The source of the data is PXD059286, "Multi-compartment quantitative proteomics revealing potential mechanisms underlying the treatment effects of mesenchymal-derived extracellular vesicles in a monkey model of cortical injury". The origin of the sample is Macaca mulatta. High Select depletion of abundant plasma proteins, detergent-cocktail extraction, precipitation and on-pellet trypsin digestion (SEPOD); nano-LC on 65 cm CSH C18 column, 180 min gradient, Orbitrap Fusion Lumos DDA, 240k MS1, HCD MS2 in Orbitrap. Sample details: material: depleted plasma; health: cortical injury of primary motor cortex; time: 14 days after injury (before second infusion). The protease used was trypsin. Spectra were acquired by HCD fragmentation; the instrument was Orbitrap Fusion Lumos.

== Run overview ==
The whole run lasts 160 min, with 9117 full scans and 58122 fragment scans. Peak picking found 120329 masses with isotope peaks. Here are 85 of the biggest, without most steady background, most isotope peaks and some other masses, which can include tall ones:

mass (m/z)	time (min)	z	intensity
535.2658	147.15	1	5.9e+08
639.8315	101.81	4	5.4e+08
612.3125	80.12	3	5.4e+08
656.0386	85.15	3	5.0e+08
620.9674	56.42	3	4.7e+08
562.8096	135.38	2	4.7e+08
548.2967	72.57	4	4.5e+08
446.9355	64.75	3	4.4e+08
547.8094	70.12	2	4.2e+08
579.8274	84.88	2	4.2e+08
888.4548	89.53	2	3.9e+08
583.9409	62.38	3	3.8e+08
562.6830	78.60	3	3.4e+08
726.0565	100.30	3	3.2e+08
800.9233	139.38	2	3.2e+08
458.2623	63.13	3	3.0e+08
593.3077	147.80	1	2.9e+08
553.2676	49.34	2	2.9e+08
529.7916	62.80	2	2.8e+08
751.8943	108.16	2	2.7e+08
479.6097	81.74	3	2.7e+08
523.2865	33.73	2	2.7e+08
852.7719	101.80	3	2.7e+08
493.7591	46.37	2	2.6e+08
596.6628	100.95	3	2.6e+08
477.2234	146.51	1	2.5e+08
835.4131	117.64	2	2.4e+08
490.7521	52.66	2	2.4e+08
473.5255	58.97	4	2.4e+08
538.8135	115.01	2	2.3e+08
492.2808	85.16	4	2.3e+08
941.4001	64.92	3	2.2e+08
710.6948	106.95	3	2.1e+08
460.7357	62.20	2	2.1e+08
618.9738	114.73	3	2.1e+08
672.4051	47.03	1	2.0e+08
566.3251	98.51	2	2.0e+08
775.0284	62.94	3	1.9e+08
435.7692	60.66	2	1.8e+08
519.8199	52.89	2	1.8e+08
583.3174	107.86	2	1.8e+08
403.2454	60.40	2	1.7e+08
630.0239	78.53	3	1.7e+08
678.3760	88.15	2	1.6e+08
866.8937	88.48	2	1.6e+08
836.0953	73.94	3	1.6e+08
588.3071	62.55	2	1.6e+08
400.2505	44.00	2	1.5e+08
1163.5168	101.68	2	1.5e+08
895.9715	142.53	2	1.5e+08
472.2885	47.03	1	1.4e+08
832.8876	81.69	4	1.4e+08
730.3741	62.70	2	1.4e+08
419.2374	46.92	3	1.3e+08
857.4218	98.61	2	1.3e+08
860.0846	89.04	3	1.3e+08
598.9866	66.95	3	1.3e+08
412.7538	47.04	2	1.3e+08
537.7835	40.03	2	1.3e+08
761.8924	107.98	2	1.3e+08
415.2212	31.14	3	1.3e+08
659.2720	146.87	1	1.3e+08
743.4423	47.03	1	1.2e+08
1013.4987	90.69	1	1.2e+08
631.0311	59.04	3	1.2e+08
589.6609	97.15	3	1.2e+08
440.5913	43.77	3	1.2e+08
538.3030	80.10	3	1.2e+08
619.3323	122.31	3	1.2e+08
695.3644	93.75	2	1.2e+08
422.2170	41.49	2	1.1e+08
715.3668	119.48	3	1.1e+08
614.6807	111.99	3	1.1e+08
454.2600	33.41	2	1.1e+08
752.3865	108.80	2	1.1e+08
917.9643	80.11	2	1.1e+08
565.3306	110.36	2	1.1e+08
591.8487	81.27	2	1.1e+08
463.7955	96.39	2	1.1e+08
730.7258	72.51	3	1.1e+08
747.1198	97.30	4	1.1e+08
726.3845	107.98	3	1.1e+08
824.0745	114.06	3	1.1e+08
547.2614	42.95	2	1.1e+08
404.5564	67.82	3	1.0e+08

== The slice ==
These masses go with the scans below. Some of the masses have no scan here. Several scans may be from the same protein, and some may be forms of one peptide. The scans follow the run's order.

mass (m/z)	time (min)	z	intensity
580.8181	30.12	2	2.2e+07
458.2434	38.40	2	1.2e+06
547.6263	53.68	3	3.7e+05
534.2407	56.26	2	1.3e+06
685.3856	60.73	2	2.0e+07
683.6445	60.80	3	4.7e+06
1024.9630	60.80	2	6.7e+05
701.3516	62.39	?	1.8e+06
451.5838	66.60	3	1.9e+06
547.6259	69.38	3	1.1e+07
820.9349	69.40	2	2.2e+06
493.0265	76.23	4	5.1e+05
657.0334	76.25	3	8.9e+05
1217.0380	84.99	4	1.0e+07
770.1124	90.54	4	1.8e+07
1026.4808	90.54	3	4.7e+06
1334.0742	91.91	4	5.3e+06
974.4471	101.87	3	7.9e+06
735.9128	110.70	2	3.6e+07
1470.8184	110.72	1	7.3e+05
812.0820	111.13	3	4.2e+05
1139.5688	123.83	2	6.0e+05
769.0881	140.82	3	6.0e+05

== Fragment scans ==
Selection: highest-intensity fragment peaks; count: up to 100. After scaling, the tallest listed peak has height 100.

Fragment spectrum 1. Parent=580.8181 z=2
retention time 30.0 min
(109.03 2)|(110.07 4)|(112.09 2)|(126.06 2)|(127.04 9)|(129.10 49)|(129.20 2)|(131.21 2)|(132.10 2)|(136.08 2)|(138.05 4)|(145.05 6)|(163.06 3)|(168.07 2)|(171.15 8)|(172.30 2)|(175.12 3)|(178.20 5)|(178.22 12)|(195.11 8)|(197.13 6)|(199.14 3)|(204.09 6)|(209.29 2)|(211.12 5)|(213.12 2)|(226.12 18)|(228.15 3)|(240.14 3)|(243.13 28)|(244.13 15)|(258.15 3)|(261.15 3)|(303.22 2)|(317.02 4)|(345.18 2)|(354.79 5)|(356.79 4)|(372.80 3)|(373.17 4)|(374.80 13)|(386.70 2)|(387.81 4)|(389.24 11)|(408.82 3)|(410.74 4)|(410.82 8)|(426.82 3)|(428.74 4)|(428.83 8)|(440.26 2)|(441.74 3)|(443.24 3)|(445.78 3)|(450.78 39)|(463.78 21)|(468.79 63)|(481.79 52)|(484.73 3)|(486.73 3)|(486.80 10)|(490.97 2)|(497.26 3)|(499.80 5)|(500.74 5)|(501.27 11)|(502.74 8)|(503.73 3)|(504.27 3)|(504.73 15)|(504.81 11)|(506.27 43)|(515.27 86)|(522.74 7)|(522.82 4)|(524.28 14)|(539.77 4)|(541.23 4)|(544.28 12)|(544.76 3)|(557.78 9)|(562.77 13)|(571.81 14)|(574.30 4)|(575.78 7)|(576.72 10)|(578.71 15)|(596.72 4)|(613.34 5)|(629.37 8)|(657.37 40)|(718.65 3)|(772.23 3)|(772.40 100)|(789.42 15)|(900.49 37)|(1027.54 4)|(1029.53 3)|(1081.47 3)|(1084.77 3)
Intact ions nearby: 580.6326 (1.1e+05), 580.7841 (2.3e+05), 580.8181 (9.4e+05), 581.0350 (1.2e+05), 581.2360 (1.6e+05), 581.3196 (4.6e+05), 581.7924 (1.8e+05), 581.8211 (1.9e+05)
Best hit: ARQSTLDKEL
Reliability: high, 99%
Ions assigned:
  112.09 imm R-17
  132.10 y1
  211.12 b2-17
  228.15 b2
  243.13 y2-18
  261.15 y2
  373.17 DKE internal
  386.70 b7(2+)
  389.24 y3
  441.74 b8-18(2+)
  443.24 b4
  504.27 y4
  506.27 b9-18(2+)
  515.27 b9(2+)
  544.28 b5
  571.81 p-18(2+)
  629.37 a6
  657.37 b6
  772.40 b7
  900.49 b8
  1029.53 b9

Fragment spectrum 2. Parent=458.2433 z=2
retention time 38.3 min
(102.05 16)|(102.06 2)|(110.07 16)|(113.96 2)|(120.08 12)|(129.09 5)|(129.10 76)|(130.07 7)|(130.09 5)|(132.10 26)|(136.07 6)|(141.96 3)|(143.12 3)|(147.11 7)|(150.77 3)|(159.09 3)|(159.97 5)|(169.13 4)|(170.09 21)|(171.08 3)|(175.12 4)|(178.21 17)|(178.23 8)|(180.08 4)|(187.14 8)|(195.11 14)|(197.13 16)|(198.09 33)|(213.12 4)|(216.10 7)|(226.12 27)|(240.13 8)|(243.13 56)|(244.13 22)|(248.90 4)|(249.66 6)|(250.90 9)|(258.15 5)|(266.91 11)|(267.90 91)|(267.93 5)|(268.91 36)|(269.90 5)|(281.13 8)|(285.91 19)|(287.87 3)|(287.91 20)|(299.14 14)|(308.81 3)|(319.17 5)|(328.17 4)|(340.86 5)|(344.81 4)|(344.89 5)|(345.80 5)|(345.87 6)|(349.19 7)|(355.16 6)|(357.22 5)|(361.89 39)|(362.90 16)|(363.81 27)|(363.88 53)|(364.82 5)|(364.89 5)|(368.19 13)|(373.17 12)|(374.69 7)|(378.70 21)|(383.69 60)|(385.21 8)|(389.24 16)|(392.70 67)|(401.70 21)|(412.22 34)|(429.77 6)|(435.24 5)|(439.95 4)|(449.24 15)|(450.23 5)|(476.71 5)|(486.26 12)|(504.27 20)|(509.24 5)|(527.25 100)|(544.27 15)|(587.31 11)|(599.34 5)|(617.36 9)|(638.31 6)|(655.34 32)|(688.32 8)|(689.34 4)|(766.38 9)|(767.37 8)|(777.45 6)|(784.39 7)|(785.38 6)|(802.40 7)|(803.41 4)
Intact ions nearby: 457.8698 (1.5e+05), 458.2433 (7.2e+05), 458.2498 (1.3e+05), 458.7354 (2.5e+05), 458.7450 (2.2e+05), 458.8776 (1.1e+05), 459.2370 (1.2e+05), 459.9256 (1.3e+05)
Best hit: QST[Dehydrated]LDKEL
Reliability: low, 50%
Not ruled out: QS[Dehydrated]TLDKEL (low, 40%)
Ions assigned for the first candidate:
  102.05 imm E
  132.10 y1
  198.09 b2-18
  216.10 b2
  243.13 y2-18
  281.13 b3-18
  299.14 b3
  319.17 b6-18(2+)
  355.16 DKE-18 internal
  357.22 LDK internal
  373.17 DKE internal
  383.69 b7-18(2+)
  385.21 y7-18(2+)
  389.24 y3
  392.70 b7(2+)
  412.22 b4
  449.24 p-18(2+)
  486.26 y4-18
  504.27 y4
  509.24 b5-18
  527.25 b5
  599.34 y5-18
  617.36 y5
  638.31 b6-17
  655.34 b6
  766.38 b7-18
  784.39 b7

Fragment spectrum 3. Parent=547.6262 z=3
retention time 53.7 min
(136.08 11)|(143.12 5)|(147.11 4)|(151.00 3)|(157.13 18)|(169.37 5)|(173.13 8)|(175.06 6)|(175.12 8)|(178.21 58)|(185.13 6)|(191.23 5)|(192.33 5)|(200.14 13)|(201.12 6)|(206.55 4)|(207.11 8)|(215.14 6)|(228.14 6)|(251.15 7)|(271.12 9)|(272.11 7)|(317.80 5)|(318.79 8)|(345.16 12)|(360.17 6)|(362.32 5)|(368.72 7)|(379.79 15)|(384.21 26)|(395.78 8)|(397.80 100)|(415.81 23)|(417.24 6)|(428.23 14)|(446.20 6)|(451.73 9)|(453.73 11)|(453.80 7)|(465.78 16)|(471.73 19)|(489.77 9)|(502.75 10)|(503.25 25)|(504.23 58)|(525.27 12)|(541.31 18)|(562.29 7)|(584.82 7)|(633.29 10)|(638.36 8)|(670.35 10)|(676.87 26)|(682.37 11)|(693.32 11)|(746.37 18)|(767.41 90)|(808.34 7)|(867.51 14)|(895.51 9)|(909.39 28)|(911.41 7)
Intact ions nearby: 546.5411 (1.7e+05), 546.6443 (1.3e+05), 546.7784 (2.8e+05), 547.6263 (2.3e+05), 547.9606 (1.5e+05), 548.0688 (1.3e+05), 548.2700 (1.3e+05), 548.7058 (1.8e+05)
Best hit: C[Carbamidomethyl]KALC[Carbamidomethyl]LKPELVN[Ammonia-loss]GR
Reliability: very low, 35%
Not ruled out: C[Carbamidomethyl]KALC[Carbamidomethyl]LKPEIVN[Ammonia-loss]GR (very low, 35%)
Ions assigned for the first candidate:
  175.12 y1
  271.12 b2-18
  272.11 b2-17
  345.16 ALC[Carbamidomethyl] internal
  360.17 b3
  384.21 y7(2+)
  428.23 y4
  541.31 y5
  584.82 y10(2+)
  633.29 b5
  670.35 y6
  676.87 y12(2+)
  746.37 b6
  767.41 y7
  895.51 y8

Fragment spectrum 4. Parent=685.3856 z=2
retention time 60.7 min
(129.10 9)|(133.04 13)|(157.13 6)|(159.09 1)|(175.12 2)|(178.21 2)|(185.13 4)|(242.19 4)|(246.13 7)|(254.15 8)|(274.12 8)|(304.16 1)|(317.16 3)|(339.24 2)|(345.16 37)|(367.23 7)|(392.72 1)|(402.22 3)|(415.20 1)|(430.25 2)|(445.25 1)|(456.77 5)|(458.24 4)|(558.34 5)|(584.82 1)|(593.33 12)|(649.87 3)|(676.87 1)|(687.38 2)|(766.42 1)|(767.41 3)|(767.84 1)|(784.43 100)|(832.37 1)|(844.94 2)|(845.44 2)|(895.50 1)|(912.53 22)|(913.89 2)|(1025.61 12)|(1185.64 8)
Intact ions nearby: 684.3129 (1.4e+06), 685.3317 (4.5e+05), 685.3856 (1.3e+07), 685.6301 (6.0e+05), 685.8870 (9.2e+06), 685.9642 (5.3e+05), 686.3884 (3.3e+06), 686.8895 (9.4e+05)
Best hit: ALC[Carbamidomethyl]LKPELVNGR
Reliability: low, 50%
Not ruled out: ALC[Carbamidomethyl]LKPEIVNGR (low, 50%)
Ions assigned for the first candidate:
  133.04 imm C(cam)
  157.13 a2
  175.12 y1
  185.13 b2
  242.19 LK internal
  246.13 LC[Carbamidomethyl]-28 internal
  274.12 LC[Carbamidomethyl] internal
  317.16 a3
  339.24 LKP internal
  345.16 b3
  392.72 y7(2+)
  402.22 C[Carbamidomethyl]LK internal
  430.25 a4
  445.25 y4
  456.77 y8(2+)
  458.24 b4
  558.34 y5
  584.82 y10-17(2+)
  593.33 y10(2+)
  649.87 y11(2+)
  676.87 p-17(2+)
  687.38 y6
  766.42 y7-18
  767.41 y7-17
  784.43 y7
  895.50 y8-17
  912.53 y8
  1025.61 y9
  1185.64 y10

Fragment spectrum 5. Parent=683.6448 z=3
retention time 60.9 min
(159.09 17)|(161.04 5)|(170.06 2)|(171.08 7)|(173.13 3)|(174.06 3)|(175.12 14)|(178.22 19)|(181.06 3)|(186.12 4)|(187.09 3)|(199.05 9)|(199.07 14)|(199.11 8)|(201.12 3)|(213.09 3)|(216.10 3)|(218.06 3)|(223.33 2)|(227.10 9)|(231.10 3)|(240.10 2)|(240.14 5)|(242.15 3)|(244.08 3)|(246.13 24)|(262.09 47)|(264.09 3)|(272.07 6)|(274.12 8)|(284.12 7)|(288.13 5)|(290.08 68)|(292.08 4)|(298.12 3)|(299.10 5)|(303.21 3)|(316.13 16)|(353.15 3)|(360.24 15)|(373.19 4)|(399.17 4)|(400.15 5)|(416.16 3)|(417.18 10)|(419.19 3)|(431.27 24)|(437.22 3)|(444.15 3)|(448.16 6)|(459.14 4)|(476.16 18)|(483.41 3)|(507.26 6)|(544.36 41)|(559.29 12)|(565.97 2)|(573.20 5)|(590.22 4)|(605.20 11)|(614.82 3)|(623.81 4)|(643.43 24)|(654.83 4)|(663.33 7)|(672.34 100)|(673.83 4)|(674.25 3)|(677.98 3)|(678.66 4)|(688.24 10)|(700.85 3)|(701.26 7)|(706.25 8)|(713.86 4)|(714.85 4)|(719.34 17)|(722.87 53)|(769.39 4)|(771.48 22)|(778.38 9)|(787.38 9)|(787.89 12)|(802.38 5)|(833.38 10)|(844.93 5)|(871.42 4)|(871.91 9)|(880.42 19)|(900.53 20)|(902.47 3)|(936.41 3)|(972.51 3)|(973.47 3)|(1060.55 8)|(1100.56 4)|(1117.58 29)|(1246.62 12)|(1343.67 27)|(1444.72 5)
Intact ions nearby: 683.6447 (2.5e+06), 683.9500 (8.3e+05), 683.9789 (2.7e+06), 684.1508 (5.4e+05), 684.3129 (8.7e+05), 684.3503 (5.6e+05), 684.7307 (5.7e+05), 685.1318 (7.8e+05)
Best hit: C[Carbamidomethyl]EWETPEGC[Carbamidomethyl]EQVLAGKR
Reliability: high, 99%
Ions assigned:
  159.09 imm W
  175.12 y1
  186.12 GK internal
  199.11 TP internal
  213.09 ET-18 internal
  218.06 GC[Carbamidomethyl] internal
  227.10 PE internal
  231.10 ET internal
  242.15 LAG internal
  262.09 a2
  272.07 b2-18
  284.12 PEG internal
  288.13 EW-28 internal
  290.08 b2
  298.12 EW-18 internal
  303.21 y2
  316.13 EW internal
  360.24 y3
  399.17 WET-18 internal
  417.18 WET internal
  431.27 y4
  448.16 a3
  476.16 b3
  544.36 y5
  559.29 y10(2+)
  573.20 PEGC[Carbamidomethyl]E internal
  605.20 b4
  623.81 y11(2+)
  643.43 y6
  663.33 y12-18(2+)
  672.34 y12(2+)
  688.24 b5-18
  701.26 PEGC[Carbamidomethyl]EQ internal
  706.25 b5
  713.86 y13-18(2+)
  722.87 y13(2+)
  771.48 y7
  778.38 y14-18(2+)
  787.38 y14(2+)
  787.89 y14(2+) 13C
  871.42 y15-18(2+)
  871.91 y15-17(2+)
  880.42 y15(2+)
  900.53 y8
  1060.55 y9
  1100.56 y10-17
  1117.58 y10
  1246.62 y11
  1343.67 y12
  1444.72 y13

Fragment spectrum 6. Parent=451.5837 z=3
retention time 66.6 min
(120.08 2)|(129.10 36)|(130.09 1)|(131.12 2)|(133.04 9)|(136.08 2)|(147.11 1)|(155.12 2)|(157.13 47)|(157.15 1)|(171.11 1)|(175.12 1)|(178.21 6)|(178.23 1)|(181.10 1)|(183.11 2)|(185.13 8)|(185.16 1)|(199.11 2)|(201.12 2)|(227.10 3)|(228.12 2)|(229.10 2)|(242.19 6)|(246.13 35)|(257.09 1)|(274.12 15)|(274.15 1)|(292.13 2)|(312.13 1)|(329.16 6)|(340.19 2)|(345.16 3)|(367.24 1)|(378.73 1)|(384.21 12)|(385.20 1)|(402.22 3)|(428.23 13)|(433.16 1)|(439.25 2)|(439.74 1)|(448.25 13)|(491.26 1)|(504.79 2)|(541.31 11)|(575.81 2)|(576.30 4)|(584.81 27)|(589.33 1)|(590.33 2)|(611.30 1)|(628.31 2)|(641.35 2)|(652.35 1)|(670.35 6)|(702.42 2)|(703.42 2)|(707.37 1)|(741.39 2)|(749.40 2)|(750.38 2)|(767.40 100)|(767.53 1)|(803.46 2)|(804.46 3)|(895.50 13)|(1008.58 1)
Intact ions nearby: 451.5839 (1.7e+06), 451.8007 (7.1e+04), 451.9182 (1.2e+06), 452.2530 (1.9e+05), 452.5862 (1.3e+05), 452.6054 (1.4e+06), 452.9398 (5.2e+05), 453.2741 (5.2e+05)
Best hit: ALC[Carbamidomethyl]LKPELVN[Ammonia-loss]GR
Reliability: very low, 35%
Not ruled out: ALC[Carbamidomethyl]LKPEIVN[Ammonia-loss]GR (very low, 35%)
Ions assigned for the first candidate:
  133.04 imm C(cam)
  157.13 a2
  175.12 y1
  185.13 b2
  199.11 PE-28 internal
  227.10 PE internal
  242.19 LK internal
  246.13 LC[Carbamidomethyl]-28 internal
  274.12 LC[Carbamidomethyl] internal
  312.13 y3-17
  329.16 y3
  340.19 PEL internal
  345.16 b3
  384.21 y7(2+)
  402.22 C[Carbamidomethyl]LK internal
  428.23 y4
  439.25 y8-18(2+)
  439.74 y8-17(2+)
  448.25 y8(2+)
  504.79 y9(2+)
  541.31 y5
  575.81 y10-18(2+)
  576.30 y10-17(2+)
  584.81 y10(2+)
  641.35 y11(2+)
  652.35 y6-18
  670.35 y6
  749.40 y7-18
  750.38 y7-17
  767.40 y7
  895.50 y8
  1008.58 y9

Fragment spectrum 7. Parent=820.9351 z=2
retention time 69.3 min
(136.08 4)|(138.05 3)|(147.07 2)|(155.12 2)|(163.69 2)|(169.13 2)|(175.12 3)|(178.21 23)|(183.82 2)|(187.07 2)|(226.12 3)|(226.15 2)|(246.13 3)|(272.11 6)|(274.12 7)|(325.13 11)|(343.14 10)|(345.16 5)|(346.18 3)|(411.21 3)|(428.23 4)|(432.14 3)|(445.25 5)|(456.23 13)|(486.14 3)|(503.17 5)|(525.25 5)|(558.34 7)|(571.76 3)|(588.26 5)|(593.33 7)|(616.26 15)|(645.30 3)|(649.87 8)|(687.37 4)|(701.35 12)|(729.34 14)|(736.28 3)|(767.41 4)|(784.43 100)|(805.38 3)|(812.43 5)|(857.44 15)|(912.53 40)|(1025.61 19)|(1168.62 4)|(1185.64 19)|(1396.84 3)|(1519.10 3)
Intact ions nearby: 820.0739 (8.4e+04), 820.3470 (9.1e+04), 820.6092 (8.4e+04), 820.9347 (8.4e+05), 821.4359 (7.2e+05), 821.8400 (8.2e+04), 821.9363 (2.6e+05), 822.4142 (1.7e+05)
Best hit: C[Pyro-carbamidomethyl]KALC[Carbamidomethyl]LKPELVNGR
Reliability: very low, 35%
Not ruled out: C[Pyro-carbamidomethyl]KALC[Carbamidomethyl]LKPEIVNGR (very low, 35%)
Ions assigned for the first candidate:
  175.12 y1
  246.13 LC[Carbamidomethyl]-28 internal
  272.11 b2
  274.12 LC[Carbamidomethyl] internal
  325.13 b3-18
  343.14 b3
  345.16 ALC[Carbamidomethyl] internal
  346.18 y3
  428.23 y4-17
  445.25 y4
  456.23 b4
  558.34 y5
  593.33 y10(2+)
  616.26 b5
  649.87 y11(2+)
  687.37 y6
  701.35 a6
  729.34 b6
  767.41 y7-17
  784.43 y7
  812.43 p-17(2+)
  857.44 b7
  912.53 y8
  1025.61 y9
  1168.62 y10-17
  1185.64 y10

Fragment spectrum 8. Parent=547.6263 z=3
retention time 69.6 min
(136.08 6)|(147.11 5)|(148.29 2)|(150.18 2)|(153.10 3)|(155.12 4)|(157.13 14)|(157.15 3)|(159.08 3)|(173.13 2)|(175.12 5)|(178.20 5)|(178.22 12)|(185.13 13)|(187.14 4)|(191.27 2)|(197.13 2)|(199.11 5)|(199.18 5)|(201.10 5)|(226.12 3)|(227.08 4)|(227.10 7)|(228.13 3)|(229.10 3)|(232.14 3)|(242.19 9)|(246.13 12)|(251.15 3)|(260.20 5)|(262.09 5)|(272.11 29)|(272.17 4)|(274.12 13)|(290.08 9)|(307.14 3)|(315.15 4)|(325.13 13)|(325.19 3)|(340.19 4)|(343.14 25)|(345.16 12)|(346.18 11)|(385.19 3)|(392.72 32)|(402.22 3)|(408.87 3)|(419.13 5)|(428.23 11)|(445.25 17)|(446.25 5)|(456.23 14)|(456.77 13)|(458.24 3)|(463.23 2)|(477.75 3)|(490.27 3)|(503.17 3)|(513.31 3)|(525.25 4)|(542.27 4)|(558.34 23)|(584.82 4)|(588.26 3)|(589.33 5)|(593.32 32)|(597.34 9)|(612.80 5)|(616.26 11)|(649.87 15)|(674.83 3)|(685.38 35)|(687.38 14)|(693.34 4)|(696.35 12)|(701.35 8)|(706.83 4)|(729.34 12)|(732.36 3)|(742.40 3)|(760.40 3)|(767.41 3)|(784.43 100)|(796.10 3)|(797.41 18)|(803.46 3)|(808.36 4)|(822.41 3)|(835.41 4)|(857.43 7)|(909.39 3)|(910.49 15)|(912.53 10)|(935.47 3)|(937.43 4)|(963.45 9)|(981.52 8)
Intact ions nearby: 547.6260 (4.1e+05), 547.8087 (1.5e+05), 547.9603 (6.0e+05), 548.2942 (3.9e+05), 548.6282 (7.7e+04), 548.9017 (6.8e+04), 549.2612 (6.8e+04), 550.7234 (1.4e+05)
Best hit: C[Pyro-carbamidomethyl]KALC[Carbamidomethyl]LKPELVNGR
Reliability: very low, 35%
Not ruled out: C[Pyro-carbamidomethyl]KALC[Carbamidomethyl]LKPEIVNGR (very low, 35%)
Ions assigned for the first candidate:
  157.13 AL-28 internal
  175.12 y1
  185.13 AL internal
  199.11 PE-28 internal
  227.10 PE internal
  232.14 y2
  242.19 LK internal
  246.13 LC[Carbamidomethyl]-28 internal
  272.11 b2
  274.12 LC[Carbamidomethyl] internal
  315.15 a3
  325.13 b3-18
  340.19 PEL internal
  343.14 b3
  345.16 ALC[Carbamidomethyl] internal
  346.18 y3
  392.72 y7(2+)
  402.22 C[Carbamidomethyl]LK internal
  428.23 a4
  445.25 y4
  456.23 b4
  456.77 y8(2+)
  458.24 ALC[Carbamidomethyl]L internal
  477.75 b8(2+)
  513.31 y9(2+)
  542.27 b9(2+)
  558.34 y5
  584.82 y10-17(2+)
  588.26 a5
  593.32 y10(2+)
  616.26 b5
  649.87 y11(2+)
  685.38 y12(2+)
  687.38 y6
  701.35 a6
  729.34 b6
  784.43 y7
  857.43 b7
  912.53 y8

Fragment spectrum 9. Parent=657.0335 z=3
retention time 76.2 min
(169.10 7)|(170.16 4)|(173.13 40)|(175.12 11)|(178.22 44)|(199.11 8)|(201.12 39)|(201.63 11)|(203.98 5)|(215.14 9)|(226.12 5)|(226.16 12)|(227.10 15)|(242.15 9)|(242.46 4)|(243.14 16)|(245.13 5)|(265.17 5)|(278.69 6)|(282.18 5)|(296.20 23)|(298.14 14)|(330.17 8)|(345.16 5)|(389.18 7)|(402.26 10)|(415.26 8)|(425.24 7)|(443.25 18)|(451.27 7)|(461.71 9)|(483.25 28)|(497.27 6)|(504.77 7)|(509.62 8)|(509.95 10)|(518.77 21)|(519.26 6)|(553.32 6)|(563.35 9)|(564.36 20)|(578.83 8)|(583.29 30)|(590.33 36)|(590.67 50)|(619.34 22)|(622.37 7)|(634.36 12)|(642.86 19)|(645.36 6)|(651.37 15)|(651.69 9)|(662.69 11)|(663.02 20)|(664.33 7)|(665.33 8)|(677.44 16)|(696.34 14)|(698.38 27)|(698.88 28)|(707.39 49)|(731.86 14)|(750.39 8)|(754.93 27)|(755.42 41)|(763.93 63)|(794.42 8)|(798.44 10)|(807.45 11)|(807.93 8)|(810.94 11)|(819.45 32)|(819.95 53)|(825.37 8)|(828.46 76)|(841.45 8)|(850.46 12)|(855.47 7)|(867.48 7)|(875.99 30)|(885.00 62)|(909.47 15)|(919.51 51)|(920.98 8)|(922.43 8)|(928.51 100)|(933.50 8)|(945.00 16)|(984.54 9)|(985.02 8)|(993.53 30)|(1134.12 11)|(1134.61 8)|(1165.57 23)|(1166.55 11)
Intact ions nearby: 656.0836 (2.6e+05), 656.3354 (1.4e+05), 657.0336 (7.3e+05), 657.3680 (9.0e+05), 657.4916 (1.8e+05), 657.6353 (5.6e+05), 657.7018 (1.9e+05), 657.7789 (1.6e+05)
Best hit: LSLEIEQLELQRDRAR
Reliability: high, 99%
Ions assigned:
  173.13 a2
  175.12 y1
  201.12 b2
  201.63 y3(2+)
  215.14 LE-28 internal
  242.15 QL internal
  243.14 LE internal
  296.20 b3-18
  330.17 SLE internal
  402.26 y3
  415.26 a4
  425.24 b4-18
  443.25 b4
  578.83 y9(2+)
  590.33 y14(3+)
  590.67 y14(3+) 13C
  619.34 y15(3+)
  634.36 y10-17(2+)
  642.86 y10(2+)
  651.37 p-17(3+)
  698.38 y11-18(2+)
  698.88 y11-17(2+)
  707.39 y11(2+)
  754.93 y12-18(2+)
  755.42 y12-17(2+)
  763.93 y12(2+)
  819.45 y13-18(2+)
  819.95 y13-17(2+)
  828.46 y13(2+)
  875.99 y14-18(2+)
  885.00 y14(2+)
  919.51 y15-18(2+)
  928.51 y15(2+)

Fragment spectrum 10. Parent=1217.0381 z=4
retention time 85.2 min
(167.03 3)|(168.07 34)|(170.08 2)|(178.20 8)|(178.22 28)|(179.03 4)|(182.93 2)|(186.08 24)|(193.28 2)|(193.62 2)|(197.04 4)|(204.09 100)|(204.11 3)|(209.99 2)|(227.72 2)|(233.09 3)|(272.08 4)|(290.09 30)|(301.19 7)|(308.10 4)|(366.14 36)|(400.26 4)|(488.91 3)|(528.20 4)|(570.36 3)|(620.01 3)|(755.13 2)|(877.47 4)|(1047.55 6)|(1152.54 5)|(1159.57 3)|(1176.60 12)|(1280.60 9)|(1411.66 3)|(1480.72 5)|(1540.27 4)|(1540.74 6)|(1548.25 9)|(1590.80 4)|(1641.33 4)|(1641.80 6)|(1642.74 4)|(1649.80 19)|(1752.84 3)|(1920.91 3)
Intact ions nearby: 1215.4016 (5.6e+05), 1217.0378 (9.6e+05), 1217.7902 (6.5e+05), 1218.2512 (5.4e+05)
Best hit: LSVDKNQYVEPEN[Glycan:HexNAc4Hex4NeuGc1]VTVQC[Carbamidomethyl]DSGYGIVGPK isolated at M+2
Reliability: fairly high, 90%
Ions assigned:
  168.07 HexNAc-2H2O oxonium
  186.08 HexNAc-H2O oxonium
  204.09 HexNAc oxonium
  290.09 NeuGc-H2O oxonium
  301.19 y3
  308.10 NeuGc oxonium
  366.14 HexHexNAc oxonium
  400.26 y4
  528.20 Hex2HexNAc oxonium
  570.36 y6
  1047.55 b9
  1152.54 y11
  1159.57 b10-17
  1176.60 b10
  1280.60 y12
  1480.72 y14
  1548.25 Y0(2+)
  1649.80 Y1(2+)

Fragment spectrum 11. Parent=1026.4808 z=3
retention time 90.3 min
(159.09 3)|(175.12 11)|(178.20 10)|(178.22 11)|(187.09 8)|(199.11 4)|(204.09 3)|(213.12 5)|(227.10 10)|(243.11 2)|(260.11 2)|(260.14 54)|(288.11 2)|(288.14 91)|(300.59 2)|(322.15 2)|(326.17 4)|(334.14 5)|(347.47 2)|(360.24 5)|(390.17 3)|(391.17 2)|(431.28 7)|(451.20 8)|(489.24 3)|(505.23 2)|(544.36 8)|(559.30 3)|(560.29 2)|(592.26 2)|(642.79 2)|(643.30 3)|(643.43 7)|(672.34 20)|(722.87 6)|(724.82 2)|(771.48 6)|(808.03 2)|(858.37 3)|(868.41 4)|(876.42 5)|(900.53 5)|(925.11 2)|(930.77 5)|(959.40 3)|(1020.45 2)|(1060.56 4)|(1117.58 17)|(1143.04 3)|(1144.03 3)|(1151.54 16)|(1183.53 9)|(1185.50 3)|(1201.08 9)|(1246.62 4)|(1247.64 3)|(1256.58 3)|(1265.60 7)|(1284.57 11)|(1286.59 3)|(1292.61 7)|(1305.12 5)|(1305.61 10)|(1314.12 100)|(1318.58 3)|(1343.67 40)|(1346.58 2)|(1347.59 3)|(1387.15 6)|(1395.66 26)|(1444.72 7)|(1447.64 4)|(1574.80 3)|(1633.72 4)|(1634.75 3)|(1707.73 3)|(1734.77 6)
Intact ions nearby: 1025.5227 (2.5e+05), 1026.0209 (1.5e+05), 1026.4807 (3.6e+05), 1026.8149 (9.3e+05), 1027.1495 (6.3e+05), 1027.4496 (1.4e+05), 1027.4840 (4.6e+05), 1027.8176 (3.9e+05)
Compared with scan 5, the neutral mass is about 1028.51 Da heavier. Recurring here: scan 5's y9, y10, y10(2+), y11, y12, y12(2+), y13 and y13(2+). Moved by the same mass: that scan's b4 to 1633.72 (b12 here), b5 to 1734.77 (b13 here).
Best hit: TWYPEVPRC[Carbamidomethyl]EWETPEGC[Carbamidomethyl]EQVLAGKR
Reliability: high, 99%
Ions assigned:
  159.09 imm W
  175.12 y1
  199.11 TP internal
  227.10 PE internal
  260.14 a2
  288.14 b2
  326.17 PEV internal
  360.24 y3
  390.17 YPE internal
  431.28 y4
  451.20 b3
  489.24 YPEV internal
  544.36 y5
  559.30 y10(2+)
  643.43 y6
  672.34 y12(2+)
  722.87 y13(2+)
  771.48 y7
  876.42 y22(3+)
  900.53 y8
  930.77 y23(3+)
  1060.56 y9
  1117.58 y10
  1151.54 y19(2+)
  1201.08 y20(2+)
  1246.62 y11
  1265.60 y21(2+)
  1305.12 y22-18(2+)
  1305.61 y22-17(2+)
  1314.12 y22(2+)
  1343.67 y12
  1387.15 y23-17(2+)
  1395.66 y23(2+)
  1444.72 y13
  1633.72 b12
  1734.77 b13

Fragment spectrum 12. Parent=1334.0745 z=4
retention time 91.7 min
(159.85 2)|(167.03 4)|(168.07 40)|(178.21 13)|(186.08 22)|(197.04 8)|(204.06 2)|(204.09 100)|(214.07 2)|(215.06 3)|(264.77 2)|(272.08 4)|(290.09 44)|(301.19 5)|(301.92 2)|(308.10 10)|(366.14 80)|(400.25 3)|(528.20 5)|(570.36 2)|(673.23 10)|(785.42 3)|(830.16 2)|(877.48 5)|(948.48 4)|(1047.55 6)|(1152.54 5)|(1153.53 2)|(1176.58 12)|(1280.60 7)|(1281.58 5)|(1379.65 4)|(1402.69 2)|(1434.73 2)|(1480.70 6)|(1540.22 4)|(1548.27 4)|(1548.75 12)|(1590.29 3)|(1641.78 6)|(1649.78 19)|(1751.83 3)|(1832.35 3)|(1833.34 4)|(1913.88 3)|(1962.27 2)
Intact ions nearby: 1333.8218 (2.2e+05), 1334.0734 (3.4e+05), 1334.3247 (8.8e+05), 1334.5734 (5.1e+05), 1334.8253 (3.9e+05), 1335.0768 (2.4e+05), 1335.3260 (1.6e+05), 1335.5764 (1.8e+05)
Best hit: LSVDKNQYVEPEN[Glycan:HexNAc4Hex5NeuGc2]VTVQC[Carbamidomethyl]DSGYGIVGPK isolated at M+1
Reliability: fairly high, 90%
Ions assigned:
  168.07 HexNAc-2H2O oxonium
  186.08 HexNAc-H2O oxonium
  204.09 HexNAc oxonium
  290.09 NeuGc-H2O oxonium
  301.19 y3
  308.10 NeuGc oxonium
  366.14 HexHexNAc oxonium
  400.25 y4
  528.20 Hex2HexNAc oxonium
  570.36 y6
  785.42 b7
  877.48 y9
  948.48 b8
  1047.55 b9
  1152.54 y11
  1153.53 b20(2+)
  1176.58 b10
  1280.60 y12
  1379.65 y13
  1402.69 b12
  1480.70 y14
  1548.27 Y0(2+)
  1649.78 Y1(2+)
  1832.35 Y3(2+)

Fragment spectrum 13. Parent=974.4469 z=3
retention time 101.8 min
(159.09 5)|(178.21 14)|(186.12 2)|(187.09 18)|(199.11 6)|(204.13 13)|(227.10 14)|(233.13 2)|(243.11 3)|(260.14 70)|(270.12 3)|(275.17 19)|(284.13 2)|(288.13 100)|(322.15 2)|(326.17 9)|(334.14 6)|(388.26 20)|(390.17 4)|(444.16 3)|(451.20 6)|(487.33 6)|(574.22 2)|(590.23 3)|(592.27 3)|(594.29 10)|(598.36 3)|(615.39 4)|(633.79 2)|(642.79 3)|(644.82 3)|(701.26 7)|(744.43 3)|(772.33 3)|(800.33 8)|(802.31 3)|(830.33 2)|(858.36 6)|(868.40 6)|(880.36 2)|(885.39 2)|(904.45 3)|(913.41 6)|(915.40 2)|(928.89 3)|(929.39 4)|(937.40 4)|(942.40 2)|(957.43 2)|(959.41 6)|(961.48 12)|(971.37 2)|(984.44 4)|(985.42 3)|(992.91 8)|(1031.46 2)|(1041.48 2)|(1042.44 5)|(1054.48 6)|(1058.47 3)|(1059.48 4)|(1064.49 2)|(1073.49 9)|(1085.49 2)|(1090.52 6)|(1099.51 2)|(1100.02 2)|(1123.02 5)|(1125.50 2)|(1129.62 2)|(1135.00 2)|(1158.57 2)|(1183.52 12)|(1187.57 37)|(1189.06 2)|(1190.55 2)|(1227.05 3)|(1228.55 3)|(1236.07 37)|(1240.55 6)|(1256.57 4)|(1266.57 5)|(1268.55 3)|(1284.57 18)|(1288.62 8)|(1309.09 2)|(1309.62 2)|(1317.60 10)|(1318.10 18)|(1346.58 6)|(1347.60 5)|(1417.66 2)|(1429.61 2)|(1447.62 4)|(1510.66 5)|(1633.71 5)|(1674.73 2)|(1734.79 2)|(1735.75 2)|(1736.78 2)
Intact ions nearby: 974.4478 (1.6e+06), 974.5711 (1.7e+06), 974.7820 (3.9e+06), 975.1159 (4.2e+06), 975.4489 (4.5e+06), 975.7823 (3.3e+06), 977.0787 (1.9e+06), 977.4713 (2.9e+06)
Compared with scan 11, the neutral mass is about 156.10 Da lighter. Recurring here: scan 11's b2, b3, b12 and b13. Moved by the same mass: that scan's y3 to 204.13 (y2 here), y4 to 275.17 (y3 here), y5 to 388.26 (y4 here), y6 to 487.33 (y5 here), y7 to 615.39 (y6 here).
Best hit: TWYPEVPRC[Carbamidomethyl]EWETPEGC[Carbamidomethyl]EQVLAGK
Reliability: high, 99%
Ions assigned:
  159.09 imm W
  186.12 y2-18
  199.11 TP internal
  204.13 y2
  227.10 PE internal
  260.14 a2
  270.12 b2-18
  275.17 y3
  284.13 PEG internal
  288.13 b2
  326.17 PEV internal
  388.26 y4
  390.17 YPE internal
  444.16 PEGC[Carbamidomethyl] internal
  451.20 b3
  487.33 y5
  594.29 y11(2+)
  598.36 y6-17
  615.39 y6
  644.82 y12(2+)
  701.26 PEGC[Carbamidomethyl]EQ internal
  744.43 y7
  858.36 PRC[Carbamidomethyl]EWE internal
  904.45 y8
  961.48 y9
  1064.49 y18-18(2+)
  1073.49 y18(2+)
  1090.52 y10
  1123.02 y19(2+)
  1187.57 y11
  1227.05 y21-18(2+)
  1236.07 y21(2+)
  1288.62 y12
  1309.09 y22-17(2+)
  1317.60 y22(2+)
  1318.10 y22(2+) 13C
  1417.66 y13
  1633.71 b12
  1734.79 b13

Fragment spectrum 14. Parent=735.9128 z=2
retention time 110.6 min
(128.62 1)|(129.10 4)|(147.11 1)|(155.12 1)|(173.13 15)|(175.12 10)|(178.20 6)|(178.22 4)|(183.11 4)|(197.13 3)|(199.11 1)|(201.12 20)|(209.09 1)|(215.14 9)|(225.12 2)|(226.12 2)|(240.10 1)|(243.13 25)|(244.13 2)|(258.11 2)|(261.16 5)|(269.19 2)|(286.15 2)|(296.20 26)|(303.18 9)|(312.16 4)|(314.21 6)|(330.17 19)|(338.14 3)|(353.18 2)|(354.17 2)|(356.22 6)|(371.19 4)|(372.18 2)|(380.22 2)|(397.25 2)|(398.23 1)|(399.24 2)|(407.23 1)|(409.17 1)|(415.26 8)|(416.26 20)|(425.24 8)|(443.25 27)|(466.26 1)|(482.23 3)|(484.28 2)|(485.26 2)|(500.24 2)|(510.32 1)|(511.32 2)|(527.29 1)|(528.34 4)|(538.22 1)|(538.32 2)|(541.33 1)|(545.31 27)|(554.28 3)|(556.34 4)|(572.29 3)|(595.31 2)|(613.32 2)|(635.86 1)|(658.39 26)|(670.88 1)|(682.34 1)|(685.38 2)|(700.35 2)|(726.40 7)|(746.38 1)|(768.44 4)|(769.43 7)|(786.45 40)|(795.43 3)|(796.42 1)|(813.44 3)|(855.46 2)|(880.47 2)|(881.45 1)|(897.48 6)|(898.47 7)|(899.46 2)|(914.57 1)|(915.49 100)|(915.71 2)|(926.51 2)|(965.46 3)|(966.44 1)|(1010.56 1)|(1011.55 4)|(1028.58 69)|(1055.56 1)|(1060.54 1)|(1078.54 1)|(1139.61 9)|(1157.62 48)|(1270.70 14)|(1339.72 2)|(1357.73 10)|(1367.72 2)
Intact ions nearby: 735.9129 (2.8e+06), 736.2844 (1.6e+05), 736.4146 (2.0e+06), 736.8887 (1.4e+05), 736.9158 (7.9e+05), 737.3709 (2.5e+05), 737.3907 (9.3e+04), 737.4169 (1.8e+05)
Compared with scan 9, the neutral mass is about 498.27 Da lighter. The peaks in common include that scan's b2, b4 and y1. Moved by the same mass, divided by the ion's charge: scan 9's y14(2+) to 635.86 (y10(2+) here).
Best hit: LSLEIEQLELQR
Reliability: high, 99%
Ions assigned:
  173.13 a2
  175.12 y1
  183.11 b2-18
  201.12 b2
  215.14 LE-28 internal
  225.12 LE-18 internal
  240.10 EQ-18 internal
  243.13 LE internal
  258.11 EQ internal
  286.15 y2-17
  296.20 b3-18
  303.18 y2
  312.16 SLE-18 internal
  314.21 b3
  330.17 SLE internal
  353.18 IEQ-18 internal
  354.17 EIE-18 internal
  356.22 LEI internal
  371.19 IEQ internal
  372.18 EIE internal
  399.24 y3-17
  415.26 a4
  416.26 y3
  425.24 b4-18
  443.25 b4
  484.28 IEQL internal
  485.26 LEIE internal
  500.24 EIEQ internal
  527.29 y4-18
  528.34 a5
  538.32 b5-18
  545.31 y4
  556.34 b5
  635.86 y10(2+)
  658.39 y5
  685.38 b6
  768.44 y6-18
  769.43 y6-17
  786.45 y6
  795.43 b7-18
  813.44 b7
  897.48 y7-18
  898.47 y7-17
  915.49 y7
  1010.56 y8-18
  1011.55 y8-17
  1028.58 y8
  1055.56 b9
  1139.61 y9-18
  1157.62 y9
  1270.70 y10
  1339.72 y11-18
  1357.73 y11

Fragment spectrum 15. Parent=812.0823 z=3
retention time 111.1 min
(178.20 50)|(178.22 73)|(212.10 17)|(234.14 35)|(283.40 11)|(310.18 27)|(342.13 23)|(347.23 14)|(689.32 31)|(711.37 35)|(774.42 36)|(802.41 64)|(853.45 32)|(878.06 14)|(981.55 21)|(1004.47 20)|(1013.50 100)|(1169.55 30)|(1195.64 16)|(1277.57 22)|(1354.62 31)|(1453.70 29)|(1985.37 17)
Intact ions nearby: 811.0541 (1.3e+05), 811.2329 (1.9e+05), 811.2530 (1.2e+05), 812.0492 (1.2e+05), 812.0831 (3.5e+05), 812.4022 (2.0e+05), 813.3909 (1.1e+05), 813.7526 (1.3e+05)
Best hit: RLMQC[Carbamidomethyl]LPNPEDVKMALEVYK
Reliability: fairly high, 90%
Ions assigned:
  212.10 PN internal
  310.18 y2
  689.32 b5
  711.37 y12(2+)
  802.41 b6
  853.45 y7
  981.55 y8
  1013.50 b8
  1195.64 y10
  1354.62 b11
  1453.70 b12

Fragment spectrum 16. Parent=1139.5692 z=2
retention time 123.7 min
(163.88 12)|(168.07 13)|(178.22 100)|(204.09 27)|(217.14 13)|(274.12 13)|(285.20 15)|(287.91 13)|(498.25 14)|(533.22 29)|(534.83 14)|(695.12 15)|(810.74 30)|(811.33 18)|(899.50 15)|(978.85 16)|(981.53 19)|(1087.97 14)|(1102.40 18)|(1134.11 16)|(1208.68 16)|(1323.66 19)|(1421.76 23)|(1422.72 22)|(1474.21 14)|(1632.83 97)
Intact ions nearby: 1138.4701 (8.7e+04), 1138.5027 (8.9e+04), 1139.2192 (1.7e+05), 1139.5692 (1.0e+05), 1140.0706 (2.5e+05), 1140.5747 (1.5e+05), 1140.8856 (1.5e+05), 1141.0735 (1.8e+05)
Best hit: LMQC[Carbamidomethyl]LPNPEDVKMALEVYK
Reliability: low, 60%
Ions assigned:
  217.14 a2
  533.22 b4
  981.53 y8
  1421.76 y12
  1632.83 y14

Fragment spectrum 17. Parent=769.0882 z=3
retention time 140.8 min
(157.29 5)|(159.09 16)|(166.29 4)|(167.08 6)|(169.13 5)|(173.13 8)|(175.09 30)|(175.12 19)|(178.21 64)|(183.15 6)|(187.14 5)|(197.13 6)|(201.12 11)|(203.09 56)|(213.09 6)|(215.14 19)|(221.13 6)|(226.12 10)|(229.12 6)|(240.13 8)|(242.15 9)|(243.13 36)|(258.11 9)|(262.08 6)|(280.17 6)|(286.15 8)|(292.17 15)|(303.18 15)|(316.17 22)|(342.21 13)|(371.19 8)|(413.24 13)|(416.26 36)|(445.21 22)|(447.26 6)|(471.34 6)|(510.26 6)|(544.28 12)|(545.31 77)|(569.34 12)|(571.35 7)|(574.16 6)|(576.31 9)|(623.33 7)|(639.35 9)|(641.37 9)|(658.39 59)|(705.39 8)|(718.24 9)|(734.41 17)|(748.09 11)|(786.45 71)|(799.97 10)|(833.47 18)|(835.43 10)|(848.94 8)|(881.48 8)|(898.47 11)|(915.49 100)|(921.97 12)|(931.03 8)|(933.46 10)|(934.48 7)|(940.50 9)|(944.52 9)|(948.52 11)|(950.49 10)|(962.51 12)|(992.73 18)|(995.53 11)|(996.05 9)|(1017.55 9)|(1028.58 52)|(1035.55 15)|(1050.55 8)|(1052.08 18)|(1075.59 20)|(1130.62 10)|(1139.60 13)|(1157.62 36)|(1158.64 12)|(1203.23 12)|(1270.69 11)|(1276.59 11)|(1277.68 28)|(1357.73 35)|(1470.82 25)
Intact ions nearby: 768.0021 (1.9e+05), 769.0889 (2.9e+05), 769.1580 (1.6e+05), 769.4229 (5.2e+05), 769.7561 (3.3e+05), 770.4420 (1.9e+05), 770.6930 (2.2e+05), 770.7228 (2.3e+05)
Relative to scan 14, this peptide measures about 834.43 Da heavier. The peaks in common include that scan's y4, y5, y6, y7, y8, y9, y10 and y11. Moved by the same mass: scan 14's b2 to 1035.55 (b9 here), b4 to 1277.68 (b11 here).
Best hit: MALEVYKLSLEIEQLELQR
Reliability: high, 99%
Ions assigned:
  173.13 LS-28 internal
  175.09 a2
  175.12 y1
  201.12 LS internal
  203.09 b2
  215.14 LE-28 internal
  229.12 EV internal
  242.15 QL internal
  243.13 LE internal
  258.11 EQ internal
  286.15 y2-17
  292.17 YK internal
  303.18 y2
  316.17 b3
  371.19 IEQ internal
  413.24 ALEV internal
  416.26 y3
  445.21 b4
  544.28 b5
  545.31 y4
  641.37 y5-17
  658.39 y5
  786.45 y6
  799.97 y13(2+)
  835.43 b7
  898.47 y7-17
  915.49 y7
  931.03 y15(2+)
  948.52 b8
  1017.55 b9-18
  1028.58 y8
  1035.55 b9
  1052.08 y17(2+)
  1139.60 y9-18
  1157.62 y9
  1270.69 y10
  1277.68 b11
  1357.73 y11
  1470.82 y12

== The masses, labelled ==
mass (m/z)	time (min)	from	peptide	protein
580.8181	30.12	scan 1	ARQSTLDKEL	C4b-binding protein alpha chain (G7MEQ0)
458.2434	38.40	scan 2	QST[Dehydrated]LDKEL (site uncertain)	C4b-binding protein alpha chain (G7MEQ0)
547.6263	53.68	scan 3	C[Carbamidomethyl]KALC[Carbamidomethyl]LKPELVN[Ammonia-loss]GR (only a guess)	C4b-binding protein alpha chain (G7MEQ0), if the peptide is right
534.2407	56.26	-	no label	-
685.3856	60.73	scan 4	ALC[Carbamidomethyl]LKPELVNGR (I or L uncertain)	C4b-binding protein alpha chain (G7MEQ0)
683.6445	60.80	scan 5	C[Carbamidomethyl]EWETPEGC[Carbamidomethyl]EQVLAGKR	C4b-binding protein alpha chain (G7MEQ0)
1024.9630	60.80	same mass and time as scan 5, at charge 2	C[Carbamidomethyl]EWETPEGC[Carbamidomethyl]EQVLAGKR	C4b-binding protein alpha chain (G7MEQ0)
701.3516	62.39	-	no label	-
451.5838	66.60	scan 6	ALC[Carbamidomethyl]LKPELVN[Ammonia-loss]GR (only a guess)	C4b-binding protein alpha chain (G7MEQ0), if the peptide is right
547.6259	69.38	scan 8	C[Pyro-carbamidomethyl]KALC[Carbamidomethyl]LKPELVNGR (only a guess)	C4b-binding protein alpha chain (G7MEQ0), if the peptide is right
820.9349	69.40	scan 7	C[Pyro-carbamidomethyl]KALC[Carbamidomethyl]LKPELVNGR (only a guess)	C4b-binding protein alpha chain (G7MEQ0), if the peptide is right
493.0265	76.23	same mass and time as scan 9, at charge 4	LSLEIEQLELQRDRAR	C4b-binding protein alpha chain (G7MEQ0)
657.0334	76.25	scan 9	LSLEIEQLELQRDRAR	C4b-binding protein alpha chain (G7MEQ0)
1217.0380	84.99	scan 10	LSVDKNQYVEPEN[Glycan:HexNAc4Hex4NeuGc1]VTVQC[Carbamidomethyl]DSGYGIVGPK isolated at M+2	C4b-binding protein alpha chain (G7MEQ0)
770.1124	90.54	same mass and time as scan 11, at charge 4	TWYPEVPRC[Carbamidomethyl]EWETPEGC[Carbamidomethyl]EQVLAGKR	C4b-binding protein alpha chain (G7MEQ0)
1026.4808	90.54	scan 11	TWYPEVPRC[Carbamidomethyl]EWETPEGC[Carbamidomethyl]EQVLAGKR	C4b-binding protein alpha chain (G7MEQ0)
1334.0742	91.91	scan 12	LSVDKNQYVEPEN[Glycan:HexNAc4Hex5NeuGc2]VTVQC[Carbamidomethyl]DSGYGIVGPK isolated at M+1	C4b-binding protein alpha chain (G7MEQ0)
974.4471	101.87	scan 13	TWYPEVPRC[Carbamidomethyl]EWETPEGC[Carbamidomethyl]EQVLAGK	C4b-binding protein alpha chain (G7MEQ0)
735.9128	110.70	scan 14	LSLEIEQLELQR	C4b-binding protein alpha chain (G7MEQ0)
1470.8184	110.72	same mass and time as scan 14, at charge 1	LSLEIEQLELQR	C4b-binding protein alpha chain (G7MEQ0)
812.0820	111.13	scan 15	RLMQC[Carbamidomethyl]LPNPEDVKMALEVYK	C4b-binding protein alpha chain (G7MEQ0)
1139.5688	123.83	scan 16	LMQC[Carbamidomethyl]LPNPEDVKMALEVYK (uncertain)	C4b-binding protein alpha chain (G7MEQ0), if the peptide is right
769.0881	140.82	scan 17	MALEVYKLSLEIEQLELQR	C4b-binding protein alpha chain (G7MEQ0)

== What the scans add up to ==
- Scans 1, 2, 4, 5, 9, 10, 11, 12, 13, 14, 15 and 17: 11 peptides of C4b-binding protein alpha chain (EGK_01711, G7MEQ0). These scans cover residues 555-594 and 603-670 of its 670 residues. Scans 3, 6, 7, 8 and 16 may belong here too.